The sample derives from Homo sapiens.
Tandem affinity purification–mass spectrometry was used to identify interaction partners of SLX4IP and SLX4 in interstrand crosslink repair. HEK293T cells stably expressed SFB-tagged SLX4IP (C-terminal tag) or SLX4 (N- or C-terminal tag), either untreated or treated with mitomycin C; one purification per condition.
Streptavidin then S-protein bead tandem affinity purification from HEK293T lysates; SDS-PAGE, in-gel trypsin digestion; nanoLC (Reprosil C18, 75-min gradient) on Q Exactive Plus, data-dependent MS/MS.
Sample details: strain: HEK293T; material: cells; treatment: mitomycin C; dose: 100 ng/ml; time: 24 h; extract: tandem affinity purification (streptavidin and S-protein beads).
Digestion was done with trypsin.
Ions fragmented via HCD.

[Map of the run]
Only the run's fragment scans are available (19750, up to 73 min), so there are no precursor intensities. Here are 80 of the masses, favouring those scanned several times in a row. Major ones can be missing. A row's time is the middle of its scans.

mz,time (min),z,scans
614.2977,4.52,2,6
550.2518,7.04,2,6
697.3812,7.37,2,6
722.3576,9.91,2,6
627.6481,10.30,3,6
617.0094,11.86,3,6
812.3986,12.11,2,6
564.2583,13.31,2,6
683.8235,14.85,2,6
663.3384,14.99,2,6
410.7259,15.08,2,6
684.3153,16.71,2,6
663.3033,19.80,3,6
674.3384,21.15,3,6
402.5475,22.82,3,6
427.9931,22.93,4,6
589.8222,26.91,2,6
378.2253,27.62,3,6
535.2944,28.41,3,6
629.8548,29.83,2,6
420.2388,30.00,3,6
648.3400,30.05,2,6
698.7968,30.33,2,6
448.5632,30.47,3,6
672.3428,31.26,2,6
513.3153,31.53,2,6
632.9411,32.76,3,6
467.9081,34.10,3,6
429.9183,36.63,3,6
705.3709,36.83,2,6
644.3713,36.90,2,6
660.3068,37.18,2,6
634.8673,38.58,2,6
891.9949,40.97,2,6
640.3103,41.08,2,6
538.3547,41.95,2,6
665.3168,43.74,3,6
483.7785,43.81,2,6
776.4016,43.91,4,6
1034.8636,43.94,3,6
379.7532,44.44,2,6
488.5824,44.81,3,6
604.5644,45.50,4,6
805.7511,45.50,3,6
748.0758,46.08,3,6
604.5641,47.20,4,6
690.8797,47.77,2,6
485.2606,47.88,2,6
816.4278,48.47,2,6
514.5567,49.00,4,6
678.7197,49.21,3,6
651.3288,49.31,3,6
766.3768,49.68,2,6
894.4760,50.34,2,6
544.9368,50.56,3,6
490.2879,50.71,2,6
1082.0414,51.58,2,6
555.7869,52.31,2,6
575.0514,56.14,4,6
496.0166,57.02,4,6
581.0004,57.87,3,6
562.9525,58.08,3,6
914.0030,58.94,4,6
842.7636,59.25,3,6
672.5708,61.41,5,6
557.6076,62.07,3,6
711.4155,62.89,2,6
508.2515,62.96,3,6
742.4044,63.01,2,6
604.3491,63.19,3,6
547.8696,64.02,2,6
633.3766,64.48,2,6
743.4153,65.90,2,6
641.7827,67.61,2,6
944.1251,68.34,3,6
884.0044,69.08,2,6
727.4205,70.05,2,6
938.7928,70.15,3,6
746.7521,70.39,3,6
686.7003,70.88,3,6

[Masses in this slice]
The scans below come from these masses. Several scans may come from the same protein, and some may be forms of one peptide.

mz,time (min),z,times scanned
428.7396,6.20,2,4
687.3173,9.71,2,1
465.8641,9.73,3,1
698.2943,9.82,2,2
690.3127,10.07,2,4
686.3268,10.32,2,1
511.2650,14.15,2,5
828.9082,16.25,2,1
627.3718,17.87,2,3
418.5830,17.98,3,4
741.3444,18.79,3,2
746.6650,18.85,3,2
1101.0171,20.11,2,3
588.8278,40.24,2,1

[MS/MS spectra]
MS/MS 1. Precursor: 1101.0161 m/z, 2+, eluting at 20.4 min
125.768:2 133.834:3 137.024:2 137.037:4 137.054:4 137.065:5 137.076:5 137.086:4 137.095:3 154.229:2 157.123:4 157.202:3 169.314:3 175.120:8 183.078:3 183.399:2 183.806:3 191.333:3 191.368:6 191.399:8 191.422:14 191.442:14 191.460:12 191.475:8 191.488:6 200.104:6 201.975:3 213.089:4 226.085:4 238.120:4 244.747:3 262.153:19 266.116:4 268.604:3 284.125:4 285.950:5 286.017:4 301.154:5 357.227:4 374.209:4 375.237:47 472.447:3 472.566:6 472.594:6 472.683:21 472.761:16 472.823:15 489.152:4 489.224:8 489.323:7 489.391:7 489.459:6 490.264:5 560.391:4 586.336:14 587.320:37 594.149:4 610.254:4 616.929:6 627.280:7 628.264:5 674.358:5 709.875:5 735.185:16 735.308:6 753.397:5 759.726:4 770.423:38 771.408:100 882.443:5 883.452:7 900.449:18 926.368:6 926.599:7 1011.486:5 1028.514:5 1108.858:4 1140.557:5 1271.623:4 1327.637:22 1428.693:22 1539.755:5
Interpreted peaks: 175.120 y1, 262.153 y2, 375.237 y3, 490.264 y4, 587.320 y5, 674.358 y6, 771.408 y7, 900.449 y8, 1028.514 y9, 1327.637 y12, 1428.693 y13, 357.227 y3-H2O, 753.397 y7-H2O, 882.443 y8-H2O, 1011.486 y9-NH3, 213.089 b2-H2O, 284.125 b3-H2O, 627.280 b6-H2O, 628.264 b6-NH3, 200.104 AQ internal, 301.154 TAQ internal
Best candidate: ETAQNTQTGNQQEPSPN(deam)LSR
Estimated probability: 99%
Runners-up: none close
Protein: Structure-specific endonuclease subunit SLX4 (SLX4, Q8IY92)

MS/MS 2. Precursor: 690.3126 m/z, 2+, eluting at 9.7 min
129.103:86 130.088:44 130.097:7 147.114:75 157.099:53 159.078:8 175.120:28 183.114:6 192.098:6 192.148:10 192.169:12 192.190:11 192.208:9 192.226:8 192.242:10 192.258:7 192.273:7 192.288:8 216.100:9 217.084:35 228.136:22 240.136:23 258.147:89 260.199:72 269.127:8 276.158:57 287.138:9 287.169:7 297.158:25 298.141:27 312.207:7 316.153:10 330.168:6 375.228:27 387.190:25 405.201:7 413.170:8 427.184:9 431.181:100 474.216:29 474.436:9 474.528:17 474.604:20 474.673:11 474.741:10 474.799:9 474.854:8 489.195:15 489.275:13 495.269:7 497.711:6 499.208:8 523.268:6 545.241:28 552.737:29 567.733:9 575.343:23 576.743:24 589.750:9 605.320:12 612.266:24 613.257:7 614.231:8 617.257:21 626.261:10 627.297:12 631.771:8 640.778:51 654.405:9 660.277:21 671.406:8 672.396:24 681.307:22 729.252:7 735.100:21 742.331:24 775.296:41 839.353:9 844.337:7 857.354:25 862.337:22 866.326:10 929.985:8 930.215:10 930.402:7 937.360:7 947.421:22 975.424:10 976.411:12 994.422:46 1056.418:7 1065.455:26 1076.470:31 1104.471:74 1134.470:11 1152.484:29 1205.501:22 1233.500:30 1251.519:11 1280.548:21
Interpreted peaks: 147.114 y1, 276.158 y2, 405.201 y3, 605.320 y5, 742.331 y6, 857.354 y7, 994.422 y8, 497.711 y8^2, 1065.455 y9, 1152.484 y10, 576.743 y10^2, 612.266 y11^2, 1280.548 y12, 640.778 y12^2, 157.099 b2, 228.136 b3, 523.268 b6, 775.296 b8, 862.337 b9, 975.424 b10, 1104.471 b11, 552.737 b11^2, 1233.500 b12, 617.257 b12^2, 130.088 y1-NH3, 258.147 y2-H2O, 387.190 y3-H2O, 839.353 y7-H2O, 976.411 y8-H2O, 489.195 y8-NH3^2, 1134.470 y10-H2O, 1205.501 y11-H2O, 631.771 y12-H2O^2, 297.158 b4-H2O, 844.337 b9-H2O, 129.103 a2, 495.269 a6, 947.421 a10, 1076.470 a11, 681.307 parent-H2O^2, 159.078 AS internal, 216.100 GAS internal, 287.138 GASA internal, 330.168 SLE internal
Best candidate: VGASAHDDSLEEK + a sodium ion in place of a proton (+21.982 Da) (site open)
Estimated probability: 90%
Runners-up: none close
Protein: Structure-specific endonuclease subunit SLX4 (SLX4, Q8IY92)

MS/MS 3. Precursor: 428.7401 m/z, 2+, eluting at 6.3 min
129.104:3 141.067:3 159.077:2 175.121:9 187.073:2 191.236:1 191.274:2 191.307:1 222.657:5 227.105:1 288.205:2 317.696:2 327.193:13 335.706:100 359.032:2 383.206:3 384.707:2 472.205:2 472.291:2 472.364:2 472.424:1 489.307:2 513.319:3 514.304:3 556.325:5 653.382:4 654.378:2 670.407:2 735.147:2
Interpreted peaks: 175.121 y1, 288.205 y2, 670.407 y5, 335.706 y5^2, 187.073 b2, 556.325 y4-NH3, 653.382 y5-NH3, 327.193 y5-NH3^2, 384.707 y6-NH3^2, 159.077 a2, 227.105 PE internal, 383.206 PER internal
Best candidate: ADPERLR
Estimated probability: 85%
Runners-up: none close
Protein: Structure-specific endonuclease subunit SLX4 (SLX4, Q8IY92)

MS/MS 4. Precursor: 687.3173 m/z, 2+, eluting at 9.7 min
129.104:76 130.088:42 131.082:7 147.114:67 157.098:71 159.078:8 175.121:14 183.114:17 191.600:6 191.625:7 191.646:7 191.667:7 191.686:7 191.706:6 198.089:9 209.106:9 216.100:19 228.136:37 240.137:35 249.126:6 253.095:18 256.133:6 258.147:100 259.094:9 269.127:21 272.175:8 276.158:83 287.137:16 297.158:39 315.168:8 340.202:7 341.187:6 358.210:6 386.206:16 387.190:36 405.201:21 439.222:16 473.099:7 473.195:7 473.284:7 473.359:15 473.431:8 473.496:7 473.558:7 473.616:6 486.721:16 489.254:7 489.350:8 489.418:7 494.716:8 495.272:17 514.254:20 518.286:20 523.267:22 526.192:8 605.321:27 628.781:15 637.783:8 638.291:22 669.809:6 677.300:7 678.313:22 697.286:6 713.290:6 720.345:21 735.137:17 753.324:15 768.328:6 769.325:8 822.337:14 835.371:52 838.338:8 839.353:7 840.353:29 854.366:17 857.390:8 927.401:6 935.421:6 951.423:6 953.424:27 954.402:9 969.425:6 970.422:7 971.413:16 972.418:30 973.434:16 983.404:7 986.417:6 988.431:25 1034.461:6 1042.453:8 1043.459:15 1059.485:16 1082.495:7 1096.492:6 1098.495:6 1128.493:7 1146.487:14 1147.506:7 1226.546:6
Compared with scan 2, the neutral mass is about 5.99 Da lighter. Shared peaks include scan 2's b2, b3, y1, y2, y3 and y5. Moved by the same mass, divided by the ion's charge: that scan's b10 to 969.425, y8 to 988.431, y8^2 to 494.716, y12^2 to 637.783.
Interpreted peaks: 147.114 y1, 276.158 y2, 405.201 y3, 518.286 y4, 605.321 y5, 720.345 y6, 835.371 y7, 988.431 y8, 494.716 y8^2, 637.783 y12^2, 157.098 b2, 228.136 b3, 315.168 b4, 386.206 b5, 769.325 b8, 969.425 b10, 130.088 y1-NH3, 258.147 y2-H2O, 387.190 y3-H2O, 970.422 y8-H2O, 1128.493 y10-H2O, 628.781 y12-H2O^2, 297.158 b4-H2O, 838.338 b9-H2O, 951.423 b10-H2O, 129.104 a2, 358.210 a5, 678.313 parent-H2O^2, 131.082 AS-CO internal, 159.078 AS internal, 198.089 GAS-H2O internal, 216.100 GAS internal, 259.094 EE internal, 287.137 GASA internal
Best candidate: VGASAH(ox)DDSLEEK
Estimated probability: 75%
Runners-up: none close
Protein: Structure-specific endonuclease subunit SLX4 (SLX4, Q8IY92), if the peptide is right

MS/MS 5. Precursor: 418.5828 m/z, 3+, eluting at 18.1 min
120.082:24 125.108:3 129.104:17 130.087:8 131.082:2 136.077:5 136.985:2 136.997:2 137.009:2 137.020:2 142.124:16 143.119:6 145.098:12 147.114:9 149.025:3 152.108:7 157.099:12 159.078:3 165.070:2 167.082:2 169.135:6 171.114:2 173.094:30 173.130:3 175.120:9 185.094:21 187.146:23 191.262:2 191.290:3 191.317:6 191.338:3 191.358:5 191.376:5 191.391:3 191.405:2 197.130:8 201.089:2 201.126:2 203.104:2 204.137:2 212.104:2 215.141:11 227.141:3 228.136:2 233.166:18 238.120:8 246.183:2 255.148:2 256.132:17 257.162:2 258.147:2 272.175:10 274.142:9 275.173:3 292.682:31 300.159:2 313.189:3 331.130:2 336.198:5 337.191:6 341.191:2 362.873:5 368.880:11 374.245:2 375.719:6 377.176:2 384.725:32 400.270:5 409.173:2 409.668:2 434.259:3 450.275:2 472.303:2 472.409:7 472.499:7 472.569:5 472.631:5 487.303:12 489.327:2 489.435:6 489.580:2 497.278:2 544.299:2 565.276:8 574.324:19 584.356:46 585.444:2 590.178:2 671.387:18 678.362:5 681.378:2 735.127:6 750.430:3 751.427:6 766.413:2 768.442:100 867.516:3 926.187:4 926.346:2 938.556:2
Interpreted peaks: 175.120 y1, 272.175 y2, 400.270 y3, 487.303 y4, 584.356 y5, 292.682 y5^2, 671.387 y6, 336.198 y6^2, 768.442 y7, 384.725 y7^2, 867.516 y8, 434.259 y8^2, 938.556 y9, 215.141 b2, 255.148 y2-NH3, 750.430 y7-H2O, 375.719 y7-H2O^2, 197.130 b2-H2O, 187.146 a2, 143.119 AV-CO internal, 145.098 TA-CO internal, 157.099 PS-CO internal, 167.082 PS-H2O internal, 171.114 AV internal, 173.094 TA internal, 185.094 PS internal, 203.104 TT internal, 256.132 TTA-H2O internal, 274.142 TTA internal, 313.189 PSK internal, 497.278 PSPSK internal
Best candidate: LTTAVPSPSKPR
Estimated probability: 99%
Runners-up: none close
Protein: Structure-specific endonuclease subunit SLX4 (SLX4, Q8IY92)

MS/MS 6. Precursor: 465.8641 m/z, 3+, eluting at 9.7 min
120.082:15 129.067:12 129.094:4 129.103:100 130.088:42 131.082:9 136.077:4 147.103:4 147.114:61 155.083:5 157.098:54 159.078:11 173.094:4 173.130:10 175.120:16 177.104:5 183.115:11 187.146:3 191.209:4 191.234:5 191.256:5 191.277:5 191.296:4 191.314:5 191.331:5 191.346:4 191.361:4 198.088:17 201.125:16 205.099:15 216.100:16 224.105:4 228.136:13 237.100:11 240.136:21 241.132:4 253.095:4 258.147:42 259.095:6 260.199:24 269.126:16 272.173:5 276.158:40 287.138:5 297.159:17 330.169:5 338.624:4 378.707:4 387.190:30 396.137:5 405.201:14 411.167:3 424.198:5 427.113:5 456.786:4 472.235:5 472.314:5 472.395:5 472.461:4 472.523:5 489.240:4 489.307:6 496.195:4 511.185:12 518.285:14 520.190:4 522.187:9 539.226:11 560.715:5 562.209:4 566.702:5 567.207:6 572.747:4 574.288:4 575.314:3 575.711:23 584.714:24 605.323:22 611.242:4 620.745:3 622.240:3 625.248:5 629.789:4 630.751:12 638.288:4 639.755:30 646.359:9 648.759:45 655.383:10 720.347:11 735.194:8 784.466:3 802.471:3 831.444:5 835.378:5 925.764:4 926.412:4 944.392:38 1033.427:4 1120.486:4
Against scan 2, the neutral mass is about 15.96 Da heavier. Recurring here: scan 2's b2, b3, y1, y2, y3 and y5. Moved by the same mass, divided by the ion's charge: scan 2's b11^2 to 560.715, y12^2 to 648.759.
Interpreted peaks: 147.114 y1, 276.158 y2, 405.201 y3, 518.285 y4, 605.323 y5, 720.347 y6, 648.759 y12^2, 157.098 b2, 228.136 b3, 338.624 b7^2, 396.137 b8^2, 496.195 b10^2, 560.715 b11^2, 130.088 y1-NH3, 258.147 y2-H2O, 387.190 y3-H2O, 611.242 y11-H2O^2, 639.755 y12-H2O^2, 297.159 b4-H2O, 129.103 a2, 129.067 GA internal, 131.082 AS-CO internal, 159.078 AS internal, 173.130 SL-CO internal, 183.115 SL-H2O internal, 198.088 GAS-H2O internal, 201.125 SL internal, 216.100 GAS internal, 259.095 EE internal, 287.138 GASA internal, 330.169 SLE internal
Best candidate: VGASAHDDSLEEK plus a calcium ion in place of two protons (+37.947 Da), site not determined
Estimated probability: 90%
Runners-up: none close
Protein: Structure-specific endonuclease subunit SLX4 (SLX4, Q8IY92)

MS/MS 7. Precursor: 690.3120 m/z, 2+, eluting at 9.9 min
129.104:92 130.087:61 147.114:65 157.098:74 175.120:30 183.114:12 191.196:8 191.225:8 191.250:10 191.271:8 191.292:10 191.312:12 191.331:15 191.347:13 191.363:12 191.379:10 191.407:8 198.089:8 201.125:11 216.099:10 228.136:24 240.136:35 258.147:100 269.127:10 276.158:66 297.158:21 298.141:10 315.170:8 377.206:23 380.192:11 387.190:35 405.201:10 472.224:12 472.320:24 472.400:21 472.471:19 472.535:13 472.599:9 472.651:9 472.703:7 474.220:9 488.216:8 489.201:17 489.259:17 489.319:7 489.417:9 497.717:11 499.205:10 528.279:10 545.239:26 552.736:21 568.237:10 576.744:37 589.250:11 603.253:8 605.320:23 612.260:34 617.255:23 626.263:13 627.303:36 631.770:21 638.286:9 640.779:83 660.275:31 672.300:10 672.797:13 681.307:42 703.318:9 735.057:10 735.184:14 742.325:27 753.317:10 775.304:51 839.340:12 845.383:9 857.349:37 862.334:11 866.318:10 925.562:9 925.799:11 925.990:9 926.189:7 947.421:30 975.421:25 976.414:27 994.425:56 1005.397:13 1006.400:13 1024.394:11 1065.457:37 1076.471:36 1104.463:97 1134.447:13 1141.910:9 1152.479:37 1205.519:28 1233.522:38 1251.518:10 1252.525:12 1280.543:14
Same precursor as scan 2 and at about the same time. The peaks in common include that scan's y8, y8^2, y9, y10, y10^2, y11^2, y12 and y12^2.
Interpreted peaks: 147.114 y1, 276.158 y2, 405.201 y3, 605.320 y5, 742.325 y6, 857.349 y7, 994.425 y8, 497.717 y8^2, 1065.457 y9, 1152.479 y10, 576.744 y10^2, 612.260 y11^2, 1280.543 y12, 640.779 y12^2, 157.098 b2, 228.136 b3, 315.170 b4, 638.286 b7, 775.304 b8, 862.334 b9, 975.421 b10, 488.216 b10^2, 1104.463 b11, 552.736 b11^2, 1233.522 b12, 617.255 b12^2, 130.087 y1-NH3, 258.147 y2-H2O, 387.190 y3-H2O, 839.340 y7-H2O, 976.414 y8-H2O, 489.201 y8-NH3^2, 568.237 y10-NH3^2, 1205.519 y11-H2O, 603.253 y11-H2O^2, 631.770 y12-H2O^2, 297.158 b4-H2O, 129.104 a2, 947.421 a10, 1076.471 a11, 681.307 parent-H2O^2, 183.114 SL-H2O internal, 198.089 GAS-H2O internal, 201.125 SL internal, 216.099 GAS internal
Best candidate: VGASAHDDSLEEK with a sodium ion in place of a proton (+21.982 Da); the site is not settled
Estimated probability: 90%
Runners-up: none close
Protein: Structure-specific endonuclease subunit SLX4 (SLX4, Q8IY92)

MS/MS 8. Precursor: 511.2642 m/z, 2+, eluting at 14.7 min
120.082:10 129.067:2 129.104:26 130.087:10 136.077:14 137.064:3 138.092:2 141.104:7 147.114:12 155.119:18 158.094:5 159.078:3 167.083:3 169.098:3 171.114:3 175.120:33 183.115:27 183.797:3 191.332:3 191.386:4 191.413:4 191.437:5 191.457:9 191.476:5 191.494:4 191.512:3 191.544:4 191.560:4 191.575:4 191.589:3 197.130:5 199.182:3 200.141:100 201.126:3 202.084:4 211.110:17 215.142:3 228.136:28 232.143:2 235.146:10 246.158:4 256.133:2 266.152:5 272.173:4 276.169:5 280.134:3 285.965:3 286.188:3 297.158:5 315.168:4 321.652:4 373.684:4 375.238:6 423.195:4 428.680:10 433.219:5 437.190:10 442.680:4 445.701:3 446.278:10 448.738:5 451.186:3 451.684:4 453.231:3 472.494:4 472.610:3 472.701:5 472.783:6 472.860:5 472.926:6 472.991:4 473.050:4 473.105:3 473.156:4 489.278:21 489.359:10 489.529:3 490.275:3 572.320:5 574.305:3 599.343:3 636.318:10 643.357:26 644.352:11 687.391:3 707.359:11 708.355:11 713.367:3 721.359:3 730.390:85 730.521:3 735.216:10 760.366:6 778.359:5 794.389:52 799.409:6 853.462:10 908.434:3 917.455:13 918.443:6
Interpreted peaks: 175.120 y1, 276.169 y2, 375.238 y3, 489.278 y4, 636.318 y5, 707.359 y6, 794.389 y7, 228.136 b2, 315.168 b3, 158.094 y1-NH3, 572.320 y5-CH4SO, 643.357 y6-CH4SO, 730.390 y7-CH4SO, 211.110 b2-NH3, 297.158 b3-H2O, 200.141 a2
Best candidate: NLSAM(ox)NVTR
Estimated probability: 99%
Runners-up: none close
Protein: Structure-specific endonuclease subunit SLX4 (SLX4, Q8IY92)

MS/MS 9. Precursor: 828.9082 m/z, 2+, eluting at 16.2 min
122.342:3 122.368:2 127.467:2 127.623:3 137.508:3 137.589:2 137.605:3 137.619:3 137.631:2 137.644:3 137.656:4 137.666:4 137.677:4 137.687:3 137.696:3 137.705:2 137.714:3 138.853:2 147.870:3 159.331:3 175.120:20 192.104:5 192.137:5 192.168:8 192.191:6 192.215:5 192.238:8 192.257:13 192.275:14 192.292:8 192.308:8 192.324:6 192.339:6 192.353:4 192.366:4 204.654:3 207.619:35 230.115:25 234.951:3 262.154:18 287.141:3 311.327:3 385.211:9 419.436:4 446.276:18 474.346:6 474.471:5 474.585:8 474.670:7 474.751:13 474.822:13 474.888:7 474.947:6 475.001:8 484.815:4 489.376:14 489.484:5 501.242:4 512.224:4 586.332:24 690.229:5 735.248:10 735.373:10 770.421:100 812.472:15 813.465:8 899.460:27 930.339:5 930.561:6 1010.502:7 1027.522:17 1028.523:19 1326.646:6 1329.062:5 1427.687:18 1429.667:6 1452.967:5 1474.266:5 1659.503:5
Interpreted peaks: 175.120 y1, 262.154 y2, 586.332 y5, 770.421 y7, 899.460 y8, 1027.522 y9, 1326.646 y12, 1427.687 y13, 230.115 b2, 1010.502 y9-NH3, 1028.523 y9 M+1
Best candidate: TQTGNQQEPSPNLSR
Estimated probability: 99%
Runners-up: none close
Protein: Structure-specific endonuclease subunit SLX4 (SLX4, Q8IY92)

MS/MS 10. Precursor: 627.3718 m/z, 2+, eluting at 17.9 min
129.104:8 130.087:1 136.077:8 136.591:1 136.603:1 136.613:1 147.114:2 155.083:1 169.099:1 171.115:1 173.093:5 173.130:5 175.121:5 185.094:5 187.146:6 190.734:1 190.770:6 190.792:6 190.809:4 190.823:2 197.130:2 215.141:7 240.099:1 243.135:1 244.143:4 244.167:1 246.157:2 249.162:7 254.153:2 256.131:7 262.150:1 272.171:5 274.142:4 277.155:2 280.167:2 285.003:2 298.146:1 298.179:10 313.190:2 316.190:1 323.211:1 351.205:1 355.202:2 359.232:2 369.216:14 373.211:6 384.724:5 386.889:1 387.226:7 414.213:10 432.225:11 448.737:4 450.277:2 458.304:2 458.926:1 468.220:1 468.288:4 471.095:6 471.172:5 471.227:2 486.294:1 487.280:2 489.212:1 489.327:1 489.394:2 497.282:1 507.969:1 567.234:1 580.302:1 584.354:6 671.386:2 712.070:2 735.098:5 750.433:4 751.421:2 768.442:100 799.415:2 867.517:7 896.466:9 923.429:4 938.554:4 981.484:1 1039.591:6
Same neutral mass as scan 5, in a different charge state and at about the same time. Recurring here: scan 5's y1, y2, y5, y6, y7, y7^2, y8 and y9.
Interpreted peaks: 175.121 y1, 272.171 y2, 584.354 y5, 671.386 y6, 768.442 y7, 384.724 y7^2, 867.517 y8, 938.554 y9, 1039.591 y10, 215.141 b2, 316.190 b3, 387.226 b4, 486.294 b5, 750.433 y7-H2O, 751.421 y7-NH3, 197.130 b2-H2O, 298.179 b3-H2O, 369.216 b4-H2O, 468.288 b5-H2O, 187.146 a2, 359.232 a4, 458.304 a5, 155.083 TA-H2O internal, 171.115 AV internal, 173.093 TA internal, 185.094 PS internal, 256.131 TTA-H2O internal, 274.142 TTA internal, 313.190 PSK internal, 355.202 AVPS internal, 373.211 TTAV internal
Best candidate: LTTAVPSPSKPR
Estimated probability: 99%
Runners-up: none close
Protein: Structure-specific endonuclease subunit SLX4 (SLX4, Q8IY92)

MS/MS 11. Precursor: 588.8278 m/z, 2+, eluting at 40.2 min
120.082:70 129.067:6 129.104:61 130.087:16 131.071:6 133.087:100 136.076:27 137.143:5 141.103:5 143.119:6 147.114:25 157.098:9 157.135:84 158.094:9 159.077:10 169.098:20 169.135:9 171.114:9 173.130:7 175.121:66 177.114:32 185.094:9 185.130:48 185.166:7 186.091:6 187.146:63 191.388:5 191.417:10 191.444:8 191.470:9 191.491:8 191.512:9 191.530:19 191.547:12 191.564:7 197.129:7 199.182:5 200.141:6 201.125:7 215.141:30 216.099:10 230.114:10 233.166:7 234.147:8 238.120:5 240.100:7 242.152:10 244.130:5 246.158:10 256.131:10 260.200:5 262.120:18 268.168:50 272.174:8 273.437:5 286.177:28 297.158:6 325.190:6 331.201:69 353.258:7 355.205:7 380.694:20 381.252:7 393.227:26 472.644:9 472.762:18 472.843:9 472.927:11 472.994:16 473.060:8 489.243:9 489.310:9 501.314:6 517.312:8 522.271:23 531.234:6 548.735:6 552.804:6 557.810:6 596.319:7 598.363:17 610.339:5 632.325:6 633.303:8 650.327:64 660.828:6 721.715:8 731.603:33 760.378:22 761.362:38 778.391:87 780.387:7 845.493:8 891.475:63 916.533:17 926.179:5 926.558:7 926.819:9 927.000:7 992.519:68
Interpreted peaks: 175.121 y1, 246.158 y2, 393.227 y3, 522.271 y4, 650.327 y5, 778.391 y6, 891.475 y7, 992.519 y8, 185.130 b2, 286.177 b3, 158.094 y1-NH3, 632.325 y5-H2O, 633.303 y5-NH3, 760.378 y6-H2O, 761.362 y6-NH3, 380.694 y6-H2O^2, 268.168 b3-H2O, 381.252 b4-H2O, 157.135 a2, 187.146 LT-CO internal, 197.129 LT-H2O internal, 215.141 LT internal, 242.152 LQ internal, 120.082 F immonium
Best candidate: ALTLQQEFAR
Estimated probability: 99%
Runners-up: none close
Protein: Structure-specific endonuclease subunit SLX4 (SLX4, Q8IY92)

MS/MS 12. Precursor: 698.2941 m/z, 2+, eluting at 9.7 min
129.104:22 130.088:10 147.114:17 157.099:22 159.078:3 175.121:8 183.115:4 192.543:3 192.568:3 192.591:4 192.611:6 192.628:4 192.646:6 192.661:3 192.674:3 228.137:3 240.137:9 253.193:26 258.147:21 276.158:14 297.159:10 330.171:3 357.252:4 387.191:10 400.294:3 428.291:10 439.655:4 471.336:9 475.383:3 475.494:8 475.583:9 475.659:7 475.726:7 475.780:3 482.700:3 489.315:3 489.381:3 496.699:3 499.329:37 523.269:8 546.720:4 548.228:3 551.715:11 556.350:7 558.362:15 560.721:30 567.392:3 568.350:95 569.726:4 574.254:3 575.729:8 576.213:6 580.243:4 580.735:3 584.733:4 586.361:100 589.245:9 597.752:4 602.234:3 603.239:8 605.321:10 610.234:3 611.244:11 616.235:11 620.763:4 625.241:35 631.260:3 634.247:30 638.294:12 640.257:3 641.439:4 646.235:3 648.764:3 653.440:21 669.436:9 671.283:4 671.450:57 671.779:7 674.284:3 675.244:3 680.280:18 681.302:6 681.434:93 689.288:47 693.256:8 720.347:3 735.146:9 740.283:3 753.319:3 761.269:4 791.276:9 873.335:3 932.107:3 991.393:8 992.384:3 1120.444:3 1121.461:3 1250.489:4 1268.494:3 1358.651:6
The same neutral mass as scan 6, at another charge and at about the same time. A modification may sit on another residue here, which would move the fragments between the two sites. Shared peaks include that scan's b2, b3, b11^2, y1, y2, y5 and y12^2.
Interpreted peaks: 147.114 y1, 276.158 y2, 605.321 y5, 873.335 y7, 584.733 y10^2, 648.764 y12^2, 157.099 b2, 228.137 b3, 523.269 b6, 638.294 b7, 791.276 b8, 439.655 b9^2, 991.393 b10, 1120.444 b11, 560.721 b11^2, 625.241 b12^2, 130.088 y1-NH3, 258.147 y2-H2O, 387.191 y3-H2O, 740.283 y6-H2O, 992.384 y8-H2O, 496.699 y8-H2O^2, 575.729 y10-H2O^2, 576.213 y10-NH3^2, 611.244 y11-H2O^2, 640.257 y12-NH3^2, 297.159 b4-H2O, 551.715 b11-H2O^2, 616.235 b12-H2O^2, 129.104 a2, 689.288 parent-H2O^2, 330.171 SLE internal
Best candidate: VGASAHDDSLEEK plus a calcium ion in place of two protons (+37.947 Da), site not determined
Estimated probability: 90%
Runners-up: none close
Protein: Structure-specific endonuclease subunit SLX4 (SLX4, Q8IY92)

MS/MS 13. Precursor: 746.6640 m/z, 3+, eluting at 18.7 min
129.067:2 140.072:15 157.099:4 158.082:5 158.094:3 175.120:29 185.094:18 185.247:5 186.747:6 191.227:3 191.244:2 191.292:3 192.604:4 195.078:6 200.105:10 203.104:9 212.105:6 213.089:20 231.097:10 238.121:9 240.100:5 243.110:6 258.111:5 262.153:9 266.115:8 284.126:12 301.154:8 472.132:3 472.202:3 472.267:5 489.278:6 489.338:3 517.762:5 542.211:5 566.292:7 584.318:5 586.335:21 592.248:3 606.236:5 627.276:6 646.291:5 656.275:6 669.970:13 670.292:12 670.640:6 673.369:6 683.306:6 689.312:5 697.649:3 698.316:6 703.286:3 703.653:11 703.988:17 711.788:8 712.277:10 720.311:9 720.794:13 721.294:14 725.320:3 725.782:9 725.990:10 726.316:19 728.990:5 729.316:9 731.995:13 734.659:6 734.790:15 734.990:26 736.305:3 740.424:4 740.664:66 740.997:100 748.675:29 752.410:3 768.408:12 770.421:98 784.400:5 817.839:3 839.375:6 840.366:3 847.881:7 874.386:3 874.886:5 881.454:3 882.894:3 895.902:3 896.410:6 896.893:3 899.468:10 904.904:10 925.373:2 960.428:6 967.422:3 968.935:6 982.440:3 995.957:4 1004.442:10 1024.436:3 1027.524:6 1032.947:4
Interpreted peaks: no assignments
Best candidate: unknown

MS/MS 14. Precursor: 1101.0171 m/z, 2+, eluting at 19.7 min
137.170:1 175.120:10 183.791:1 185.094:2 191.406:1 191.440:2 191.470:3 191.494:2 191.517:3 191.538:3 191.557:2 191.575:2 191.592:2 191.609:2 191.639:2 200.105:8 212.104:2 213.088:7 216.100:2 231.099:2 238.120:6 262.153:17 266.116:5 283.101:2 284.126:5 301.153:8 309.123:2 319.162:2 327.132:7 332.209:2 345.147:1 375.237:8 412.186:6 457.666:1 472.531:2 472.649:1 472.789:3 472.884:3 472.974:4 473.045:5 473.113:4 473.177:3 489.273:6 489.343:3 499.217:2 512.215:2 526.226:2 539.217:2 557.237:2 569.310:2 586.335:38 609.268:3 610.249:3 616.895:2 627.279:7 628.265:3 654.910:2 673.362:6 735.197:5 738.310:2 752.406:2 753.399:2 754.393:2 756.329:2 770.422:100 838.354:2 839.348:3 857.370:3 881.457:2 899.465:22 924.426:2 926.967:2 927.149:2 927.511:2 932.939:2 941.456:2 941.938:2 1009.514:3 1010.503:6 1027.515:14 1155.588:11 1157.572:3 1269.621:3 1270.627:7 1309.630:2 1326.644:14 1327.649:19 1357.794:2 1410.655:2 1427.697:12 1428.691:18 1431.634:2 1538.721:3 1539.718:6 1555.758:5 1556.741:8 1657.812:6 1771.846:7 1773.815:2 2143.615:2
Same precursor as scan 1. A modification may sit on another residue here, which would move the fragments between the two sites. Shared peaks include scan 1's y1, y2, y3, y12 and y13.
Interpreted peaks: 175.120 y1, 262.153 y2, 375.237 y3, 489.273 y4, 586.335 y5, 673.362 y6, 770.422 y7, 899.465 y8, 1027.515 y9, 1155.588 y10, 1270.627 y11, 1327.649 y12, 1428.691 y13, 1556.741 y14, 1657.812 y15, 1771.846 y16, 231.099 b2, 1431.634 b13, 569.310 y5-NH3, 752.406 y7-H2O, 753.399 y7-NH3, 881.457 y8-H2O, 1009.514 y9-H2O, 1010.503 y9-NH3, 1309.630 y12-H2O, 1410.655 y13-H2O, 1538.721 y14-H2O, 1539.718 y14-NH3, 941.456 y17-H2O^2, 941.938 y17-NH3^2, 213.088 b2-H2O, 284.126 b3-H2O, 412.186 b4-H2O, 526.226 b5-H2O, 627.279 b6-H2O, 628.265 b6-NH3, 756.329 b7-NH3, 857.370 b8-NH3, 185.094 PS internal, 200.105 AQ internal, 212.104 PN internal, 216.100 NT internal, 301.153 TAQ internal
Best candidate: ETAQNTQTGN(deam)QQEPSPNLSR
Estimated probability: 60%
Runners-up: ETAQNTQ(deam)TGNQQEPSPNLSR (25%)
The doubt is over which residue is modified.
Protein: Structure-specific endonuclease subunit SLX4 (SLX4, Q8IY92)

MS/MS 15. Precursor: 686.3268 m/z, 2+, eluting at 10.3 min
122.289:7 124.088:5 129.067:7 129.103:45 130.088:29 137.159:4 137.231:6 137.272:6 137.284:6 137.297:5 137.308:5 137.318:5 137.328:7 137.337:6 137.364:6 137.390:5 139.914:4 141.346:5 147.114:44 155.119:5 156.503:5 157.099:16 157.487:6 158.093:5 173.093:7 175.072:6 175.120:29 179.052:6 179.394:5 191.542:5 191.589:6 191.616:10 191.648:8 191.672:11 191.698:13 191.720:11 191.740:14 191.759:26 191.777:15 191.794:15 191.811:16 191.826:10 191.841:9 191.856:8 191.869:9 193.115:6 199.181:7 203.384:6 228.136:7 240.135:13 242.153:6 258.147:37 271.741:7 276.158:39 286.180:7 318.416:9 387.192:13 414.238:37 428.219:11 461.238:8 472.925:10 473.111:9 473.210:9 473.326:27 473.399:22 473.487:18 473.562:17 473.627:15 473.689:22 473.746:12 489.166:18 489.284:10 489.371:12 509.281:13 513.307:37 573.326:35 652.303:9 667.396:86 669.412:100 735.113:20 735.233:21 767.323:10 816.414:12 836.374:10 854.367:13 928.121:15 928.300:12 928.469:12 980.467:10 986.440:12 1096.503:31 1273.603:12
Interpreted peaks: no assignments
Best candidate: unknown

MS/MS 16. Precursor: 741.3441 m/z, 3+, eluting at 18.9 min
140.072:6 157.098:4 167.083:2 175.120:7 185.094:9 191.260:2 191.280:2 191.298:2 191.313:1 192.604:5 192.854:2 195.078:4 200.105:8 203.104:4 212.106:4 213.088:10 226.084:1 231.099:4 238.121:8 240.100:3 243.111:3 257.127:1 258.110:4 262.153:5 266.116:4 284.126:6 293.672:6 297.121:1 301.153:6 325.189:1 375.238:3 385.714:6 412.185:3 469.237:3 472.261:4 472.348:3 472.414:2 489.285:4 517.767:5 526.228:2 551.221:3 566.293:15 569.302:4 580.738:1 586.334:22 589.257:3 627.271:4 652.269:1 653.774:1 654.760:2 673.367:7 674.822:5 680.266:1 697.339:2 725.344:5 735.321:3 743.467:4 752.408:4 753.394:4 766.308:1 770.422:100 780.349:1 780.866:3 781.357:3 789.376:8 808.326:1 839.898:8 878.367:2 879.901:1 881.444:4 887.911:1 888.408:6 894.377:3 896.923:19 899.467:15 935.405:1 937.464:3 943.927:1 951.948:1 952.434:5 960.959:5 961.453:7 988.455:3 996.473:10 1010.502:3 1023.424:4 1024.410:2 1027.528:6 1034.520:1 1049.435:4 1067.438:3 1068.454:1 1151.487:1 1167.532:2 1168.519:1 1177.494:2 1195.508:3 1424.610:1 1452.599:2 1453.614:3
Interpreted peaks: no assignments
Best candidate: no peptide assigned

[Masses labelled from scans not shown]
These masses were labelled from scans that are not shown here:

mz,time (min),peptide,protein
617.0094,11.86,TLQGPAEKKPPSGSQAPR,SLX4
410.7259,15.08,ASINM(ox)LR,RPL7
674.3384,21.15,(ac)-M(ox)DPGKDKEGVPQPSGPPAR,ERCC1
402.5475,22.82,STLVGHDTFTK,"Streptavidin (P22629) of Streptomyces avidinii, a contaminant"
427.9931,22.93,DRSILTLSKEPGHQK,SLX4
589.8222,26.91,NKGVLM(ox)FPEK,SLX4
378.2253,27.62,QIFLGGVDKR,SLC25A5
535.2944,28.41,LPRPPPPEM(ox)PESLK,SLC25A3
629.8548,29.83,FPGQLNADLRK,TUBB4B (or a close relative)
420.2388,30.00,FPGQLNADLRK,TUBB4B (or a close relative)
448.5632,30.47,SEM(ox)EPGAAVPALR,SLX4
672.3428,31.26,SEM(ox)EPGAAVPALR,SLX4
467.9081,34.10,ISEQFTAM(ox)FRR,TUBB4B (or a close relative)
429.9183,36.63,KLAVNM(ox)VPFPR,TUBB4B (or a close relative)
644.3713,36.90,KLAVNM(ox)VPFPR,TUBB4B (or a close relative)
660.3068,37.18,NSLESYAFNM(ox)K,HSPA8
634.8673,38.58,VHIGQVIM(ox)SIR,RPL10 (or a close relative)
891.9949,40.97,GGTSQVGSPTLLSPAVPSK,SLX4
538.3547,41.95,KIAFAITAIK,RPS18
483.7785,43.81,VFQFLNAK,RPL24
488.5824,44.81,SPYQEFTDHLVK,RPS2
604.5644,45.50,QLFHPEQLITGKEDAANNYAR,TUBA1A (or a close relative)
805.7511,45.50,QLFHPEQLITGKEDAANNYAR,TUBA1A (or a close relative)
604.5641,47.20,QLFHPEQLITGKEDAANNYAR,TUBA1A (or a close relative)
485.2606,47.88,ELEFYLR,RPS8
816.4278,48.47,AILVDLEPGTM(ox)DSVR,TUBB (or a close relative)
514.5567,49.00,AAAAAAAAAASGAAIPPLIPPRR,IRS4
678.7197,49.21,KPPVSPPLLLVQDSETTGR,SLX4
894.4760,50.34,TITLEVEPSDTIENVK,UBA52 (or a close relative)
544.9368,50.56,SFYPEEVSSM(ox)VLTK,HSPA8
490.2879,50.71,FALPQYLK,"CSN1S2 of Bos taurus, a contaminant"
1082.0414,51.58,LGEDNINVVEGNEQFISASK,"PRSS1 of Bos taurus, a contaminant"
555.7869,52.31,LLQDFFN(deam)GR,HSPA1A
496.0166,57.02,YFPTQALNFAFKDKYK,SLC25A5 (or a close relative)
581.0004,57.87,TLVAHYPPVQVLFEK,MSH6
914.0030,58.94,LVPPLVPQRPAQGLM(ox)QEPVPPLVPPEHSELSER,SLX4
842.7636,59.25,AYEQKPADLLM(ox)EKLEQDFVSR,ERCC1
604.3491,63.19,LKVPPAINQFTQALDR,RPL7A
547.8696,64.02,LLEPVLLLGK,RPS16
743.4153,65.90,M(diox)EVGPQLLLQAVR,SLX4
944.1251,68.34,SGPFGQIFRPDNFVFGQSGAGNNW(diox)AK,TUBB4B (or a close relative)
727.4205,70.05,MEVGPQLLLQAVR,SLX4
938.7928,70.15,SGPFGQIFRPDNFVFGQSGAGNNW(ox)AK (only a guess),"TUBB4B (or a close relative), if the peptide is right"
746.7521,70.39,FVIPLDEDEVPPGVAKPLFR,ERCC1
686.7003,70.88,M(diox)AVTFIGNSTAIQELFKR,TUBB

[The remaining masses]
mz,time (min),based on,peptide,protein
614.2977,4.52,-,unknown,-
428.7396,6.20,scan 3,ADPERLR,SLX4
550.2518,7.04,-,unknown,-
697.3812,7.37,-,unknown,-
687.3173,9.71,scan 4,VGASAH(ox)DDSLEEK (uncertain),"SLX4, if the peptide is right"
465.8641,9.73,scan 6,VGASAHDDSLEEK with a calcium ion in place of two protons (+37.947 Da) (unlocalised),SLX4
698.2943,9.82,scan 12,VGASAHDDSLEEK with a calcium ion in place of two protons (+37.947 Da); the site is not settled,SLX4
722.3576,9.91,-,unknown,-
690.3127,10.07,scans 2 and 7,"VGASAHDDSLEEK and a sodium ion in place of a proton (+21.982 Da), position not fixed by the fragments",SLX4
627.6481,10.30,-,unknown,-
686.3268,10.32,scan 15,unknown,-
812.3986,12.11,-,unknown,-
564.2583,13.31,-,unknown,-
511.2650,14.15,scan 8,NLSAM(ox)NVTR,SLX4
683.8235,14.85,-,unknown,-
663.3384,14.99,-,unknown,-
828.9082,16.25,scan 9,TQTGNQQEPSPNLSR,SLX4
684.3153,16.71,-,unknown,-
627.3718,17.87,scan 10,LTTAVPSPSKPR,SLX4
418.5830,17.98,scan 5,LTTAVPSPSKPR,SLX4
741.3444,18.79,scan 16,unknown,-
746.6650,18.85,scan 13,unknown,-
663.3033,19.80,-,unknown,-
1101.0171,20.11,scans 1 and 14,ETAQNTQTGNQQEPSPN(deam)LSR,SLX4
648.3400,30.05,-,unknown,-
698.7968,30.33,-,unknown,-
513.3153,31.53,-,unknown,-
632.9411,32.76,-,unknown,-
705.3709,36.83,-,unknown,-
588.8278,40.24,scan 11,ALTLQQEFAR,SLX4
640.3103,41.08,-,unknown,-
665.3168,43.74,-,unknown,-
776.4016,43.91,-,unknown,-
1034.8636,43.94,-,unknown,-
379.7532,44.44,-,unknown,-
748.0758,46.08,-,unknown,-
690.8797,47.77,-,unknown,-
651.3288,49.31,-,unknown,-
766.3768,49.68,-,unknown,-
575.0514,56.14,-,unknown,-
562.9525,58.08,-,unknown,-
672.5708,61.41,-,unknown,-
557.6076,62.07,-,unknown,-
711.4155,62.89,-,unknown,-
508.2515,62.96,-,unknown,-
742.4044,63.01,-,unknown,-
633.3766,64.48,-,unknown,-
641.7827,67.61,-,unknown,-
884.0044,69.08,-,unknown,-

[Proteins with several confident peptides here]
- Scans 1, 2, 3, 5, 6, 7, 8, 9, 10, 11, 12 and 14: 7 peptides of Structure-specific endonuclease subunit SLX4 (SLX4, Q8IY92). These scans cover residues 155-174, 193-204, 219-225, 269-291 and 302-310 of its 1834 residues. Scan 4 may belong here too.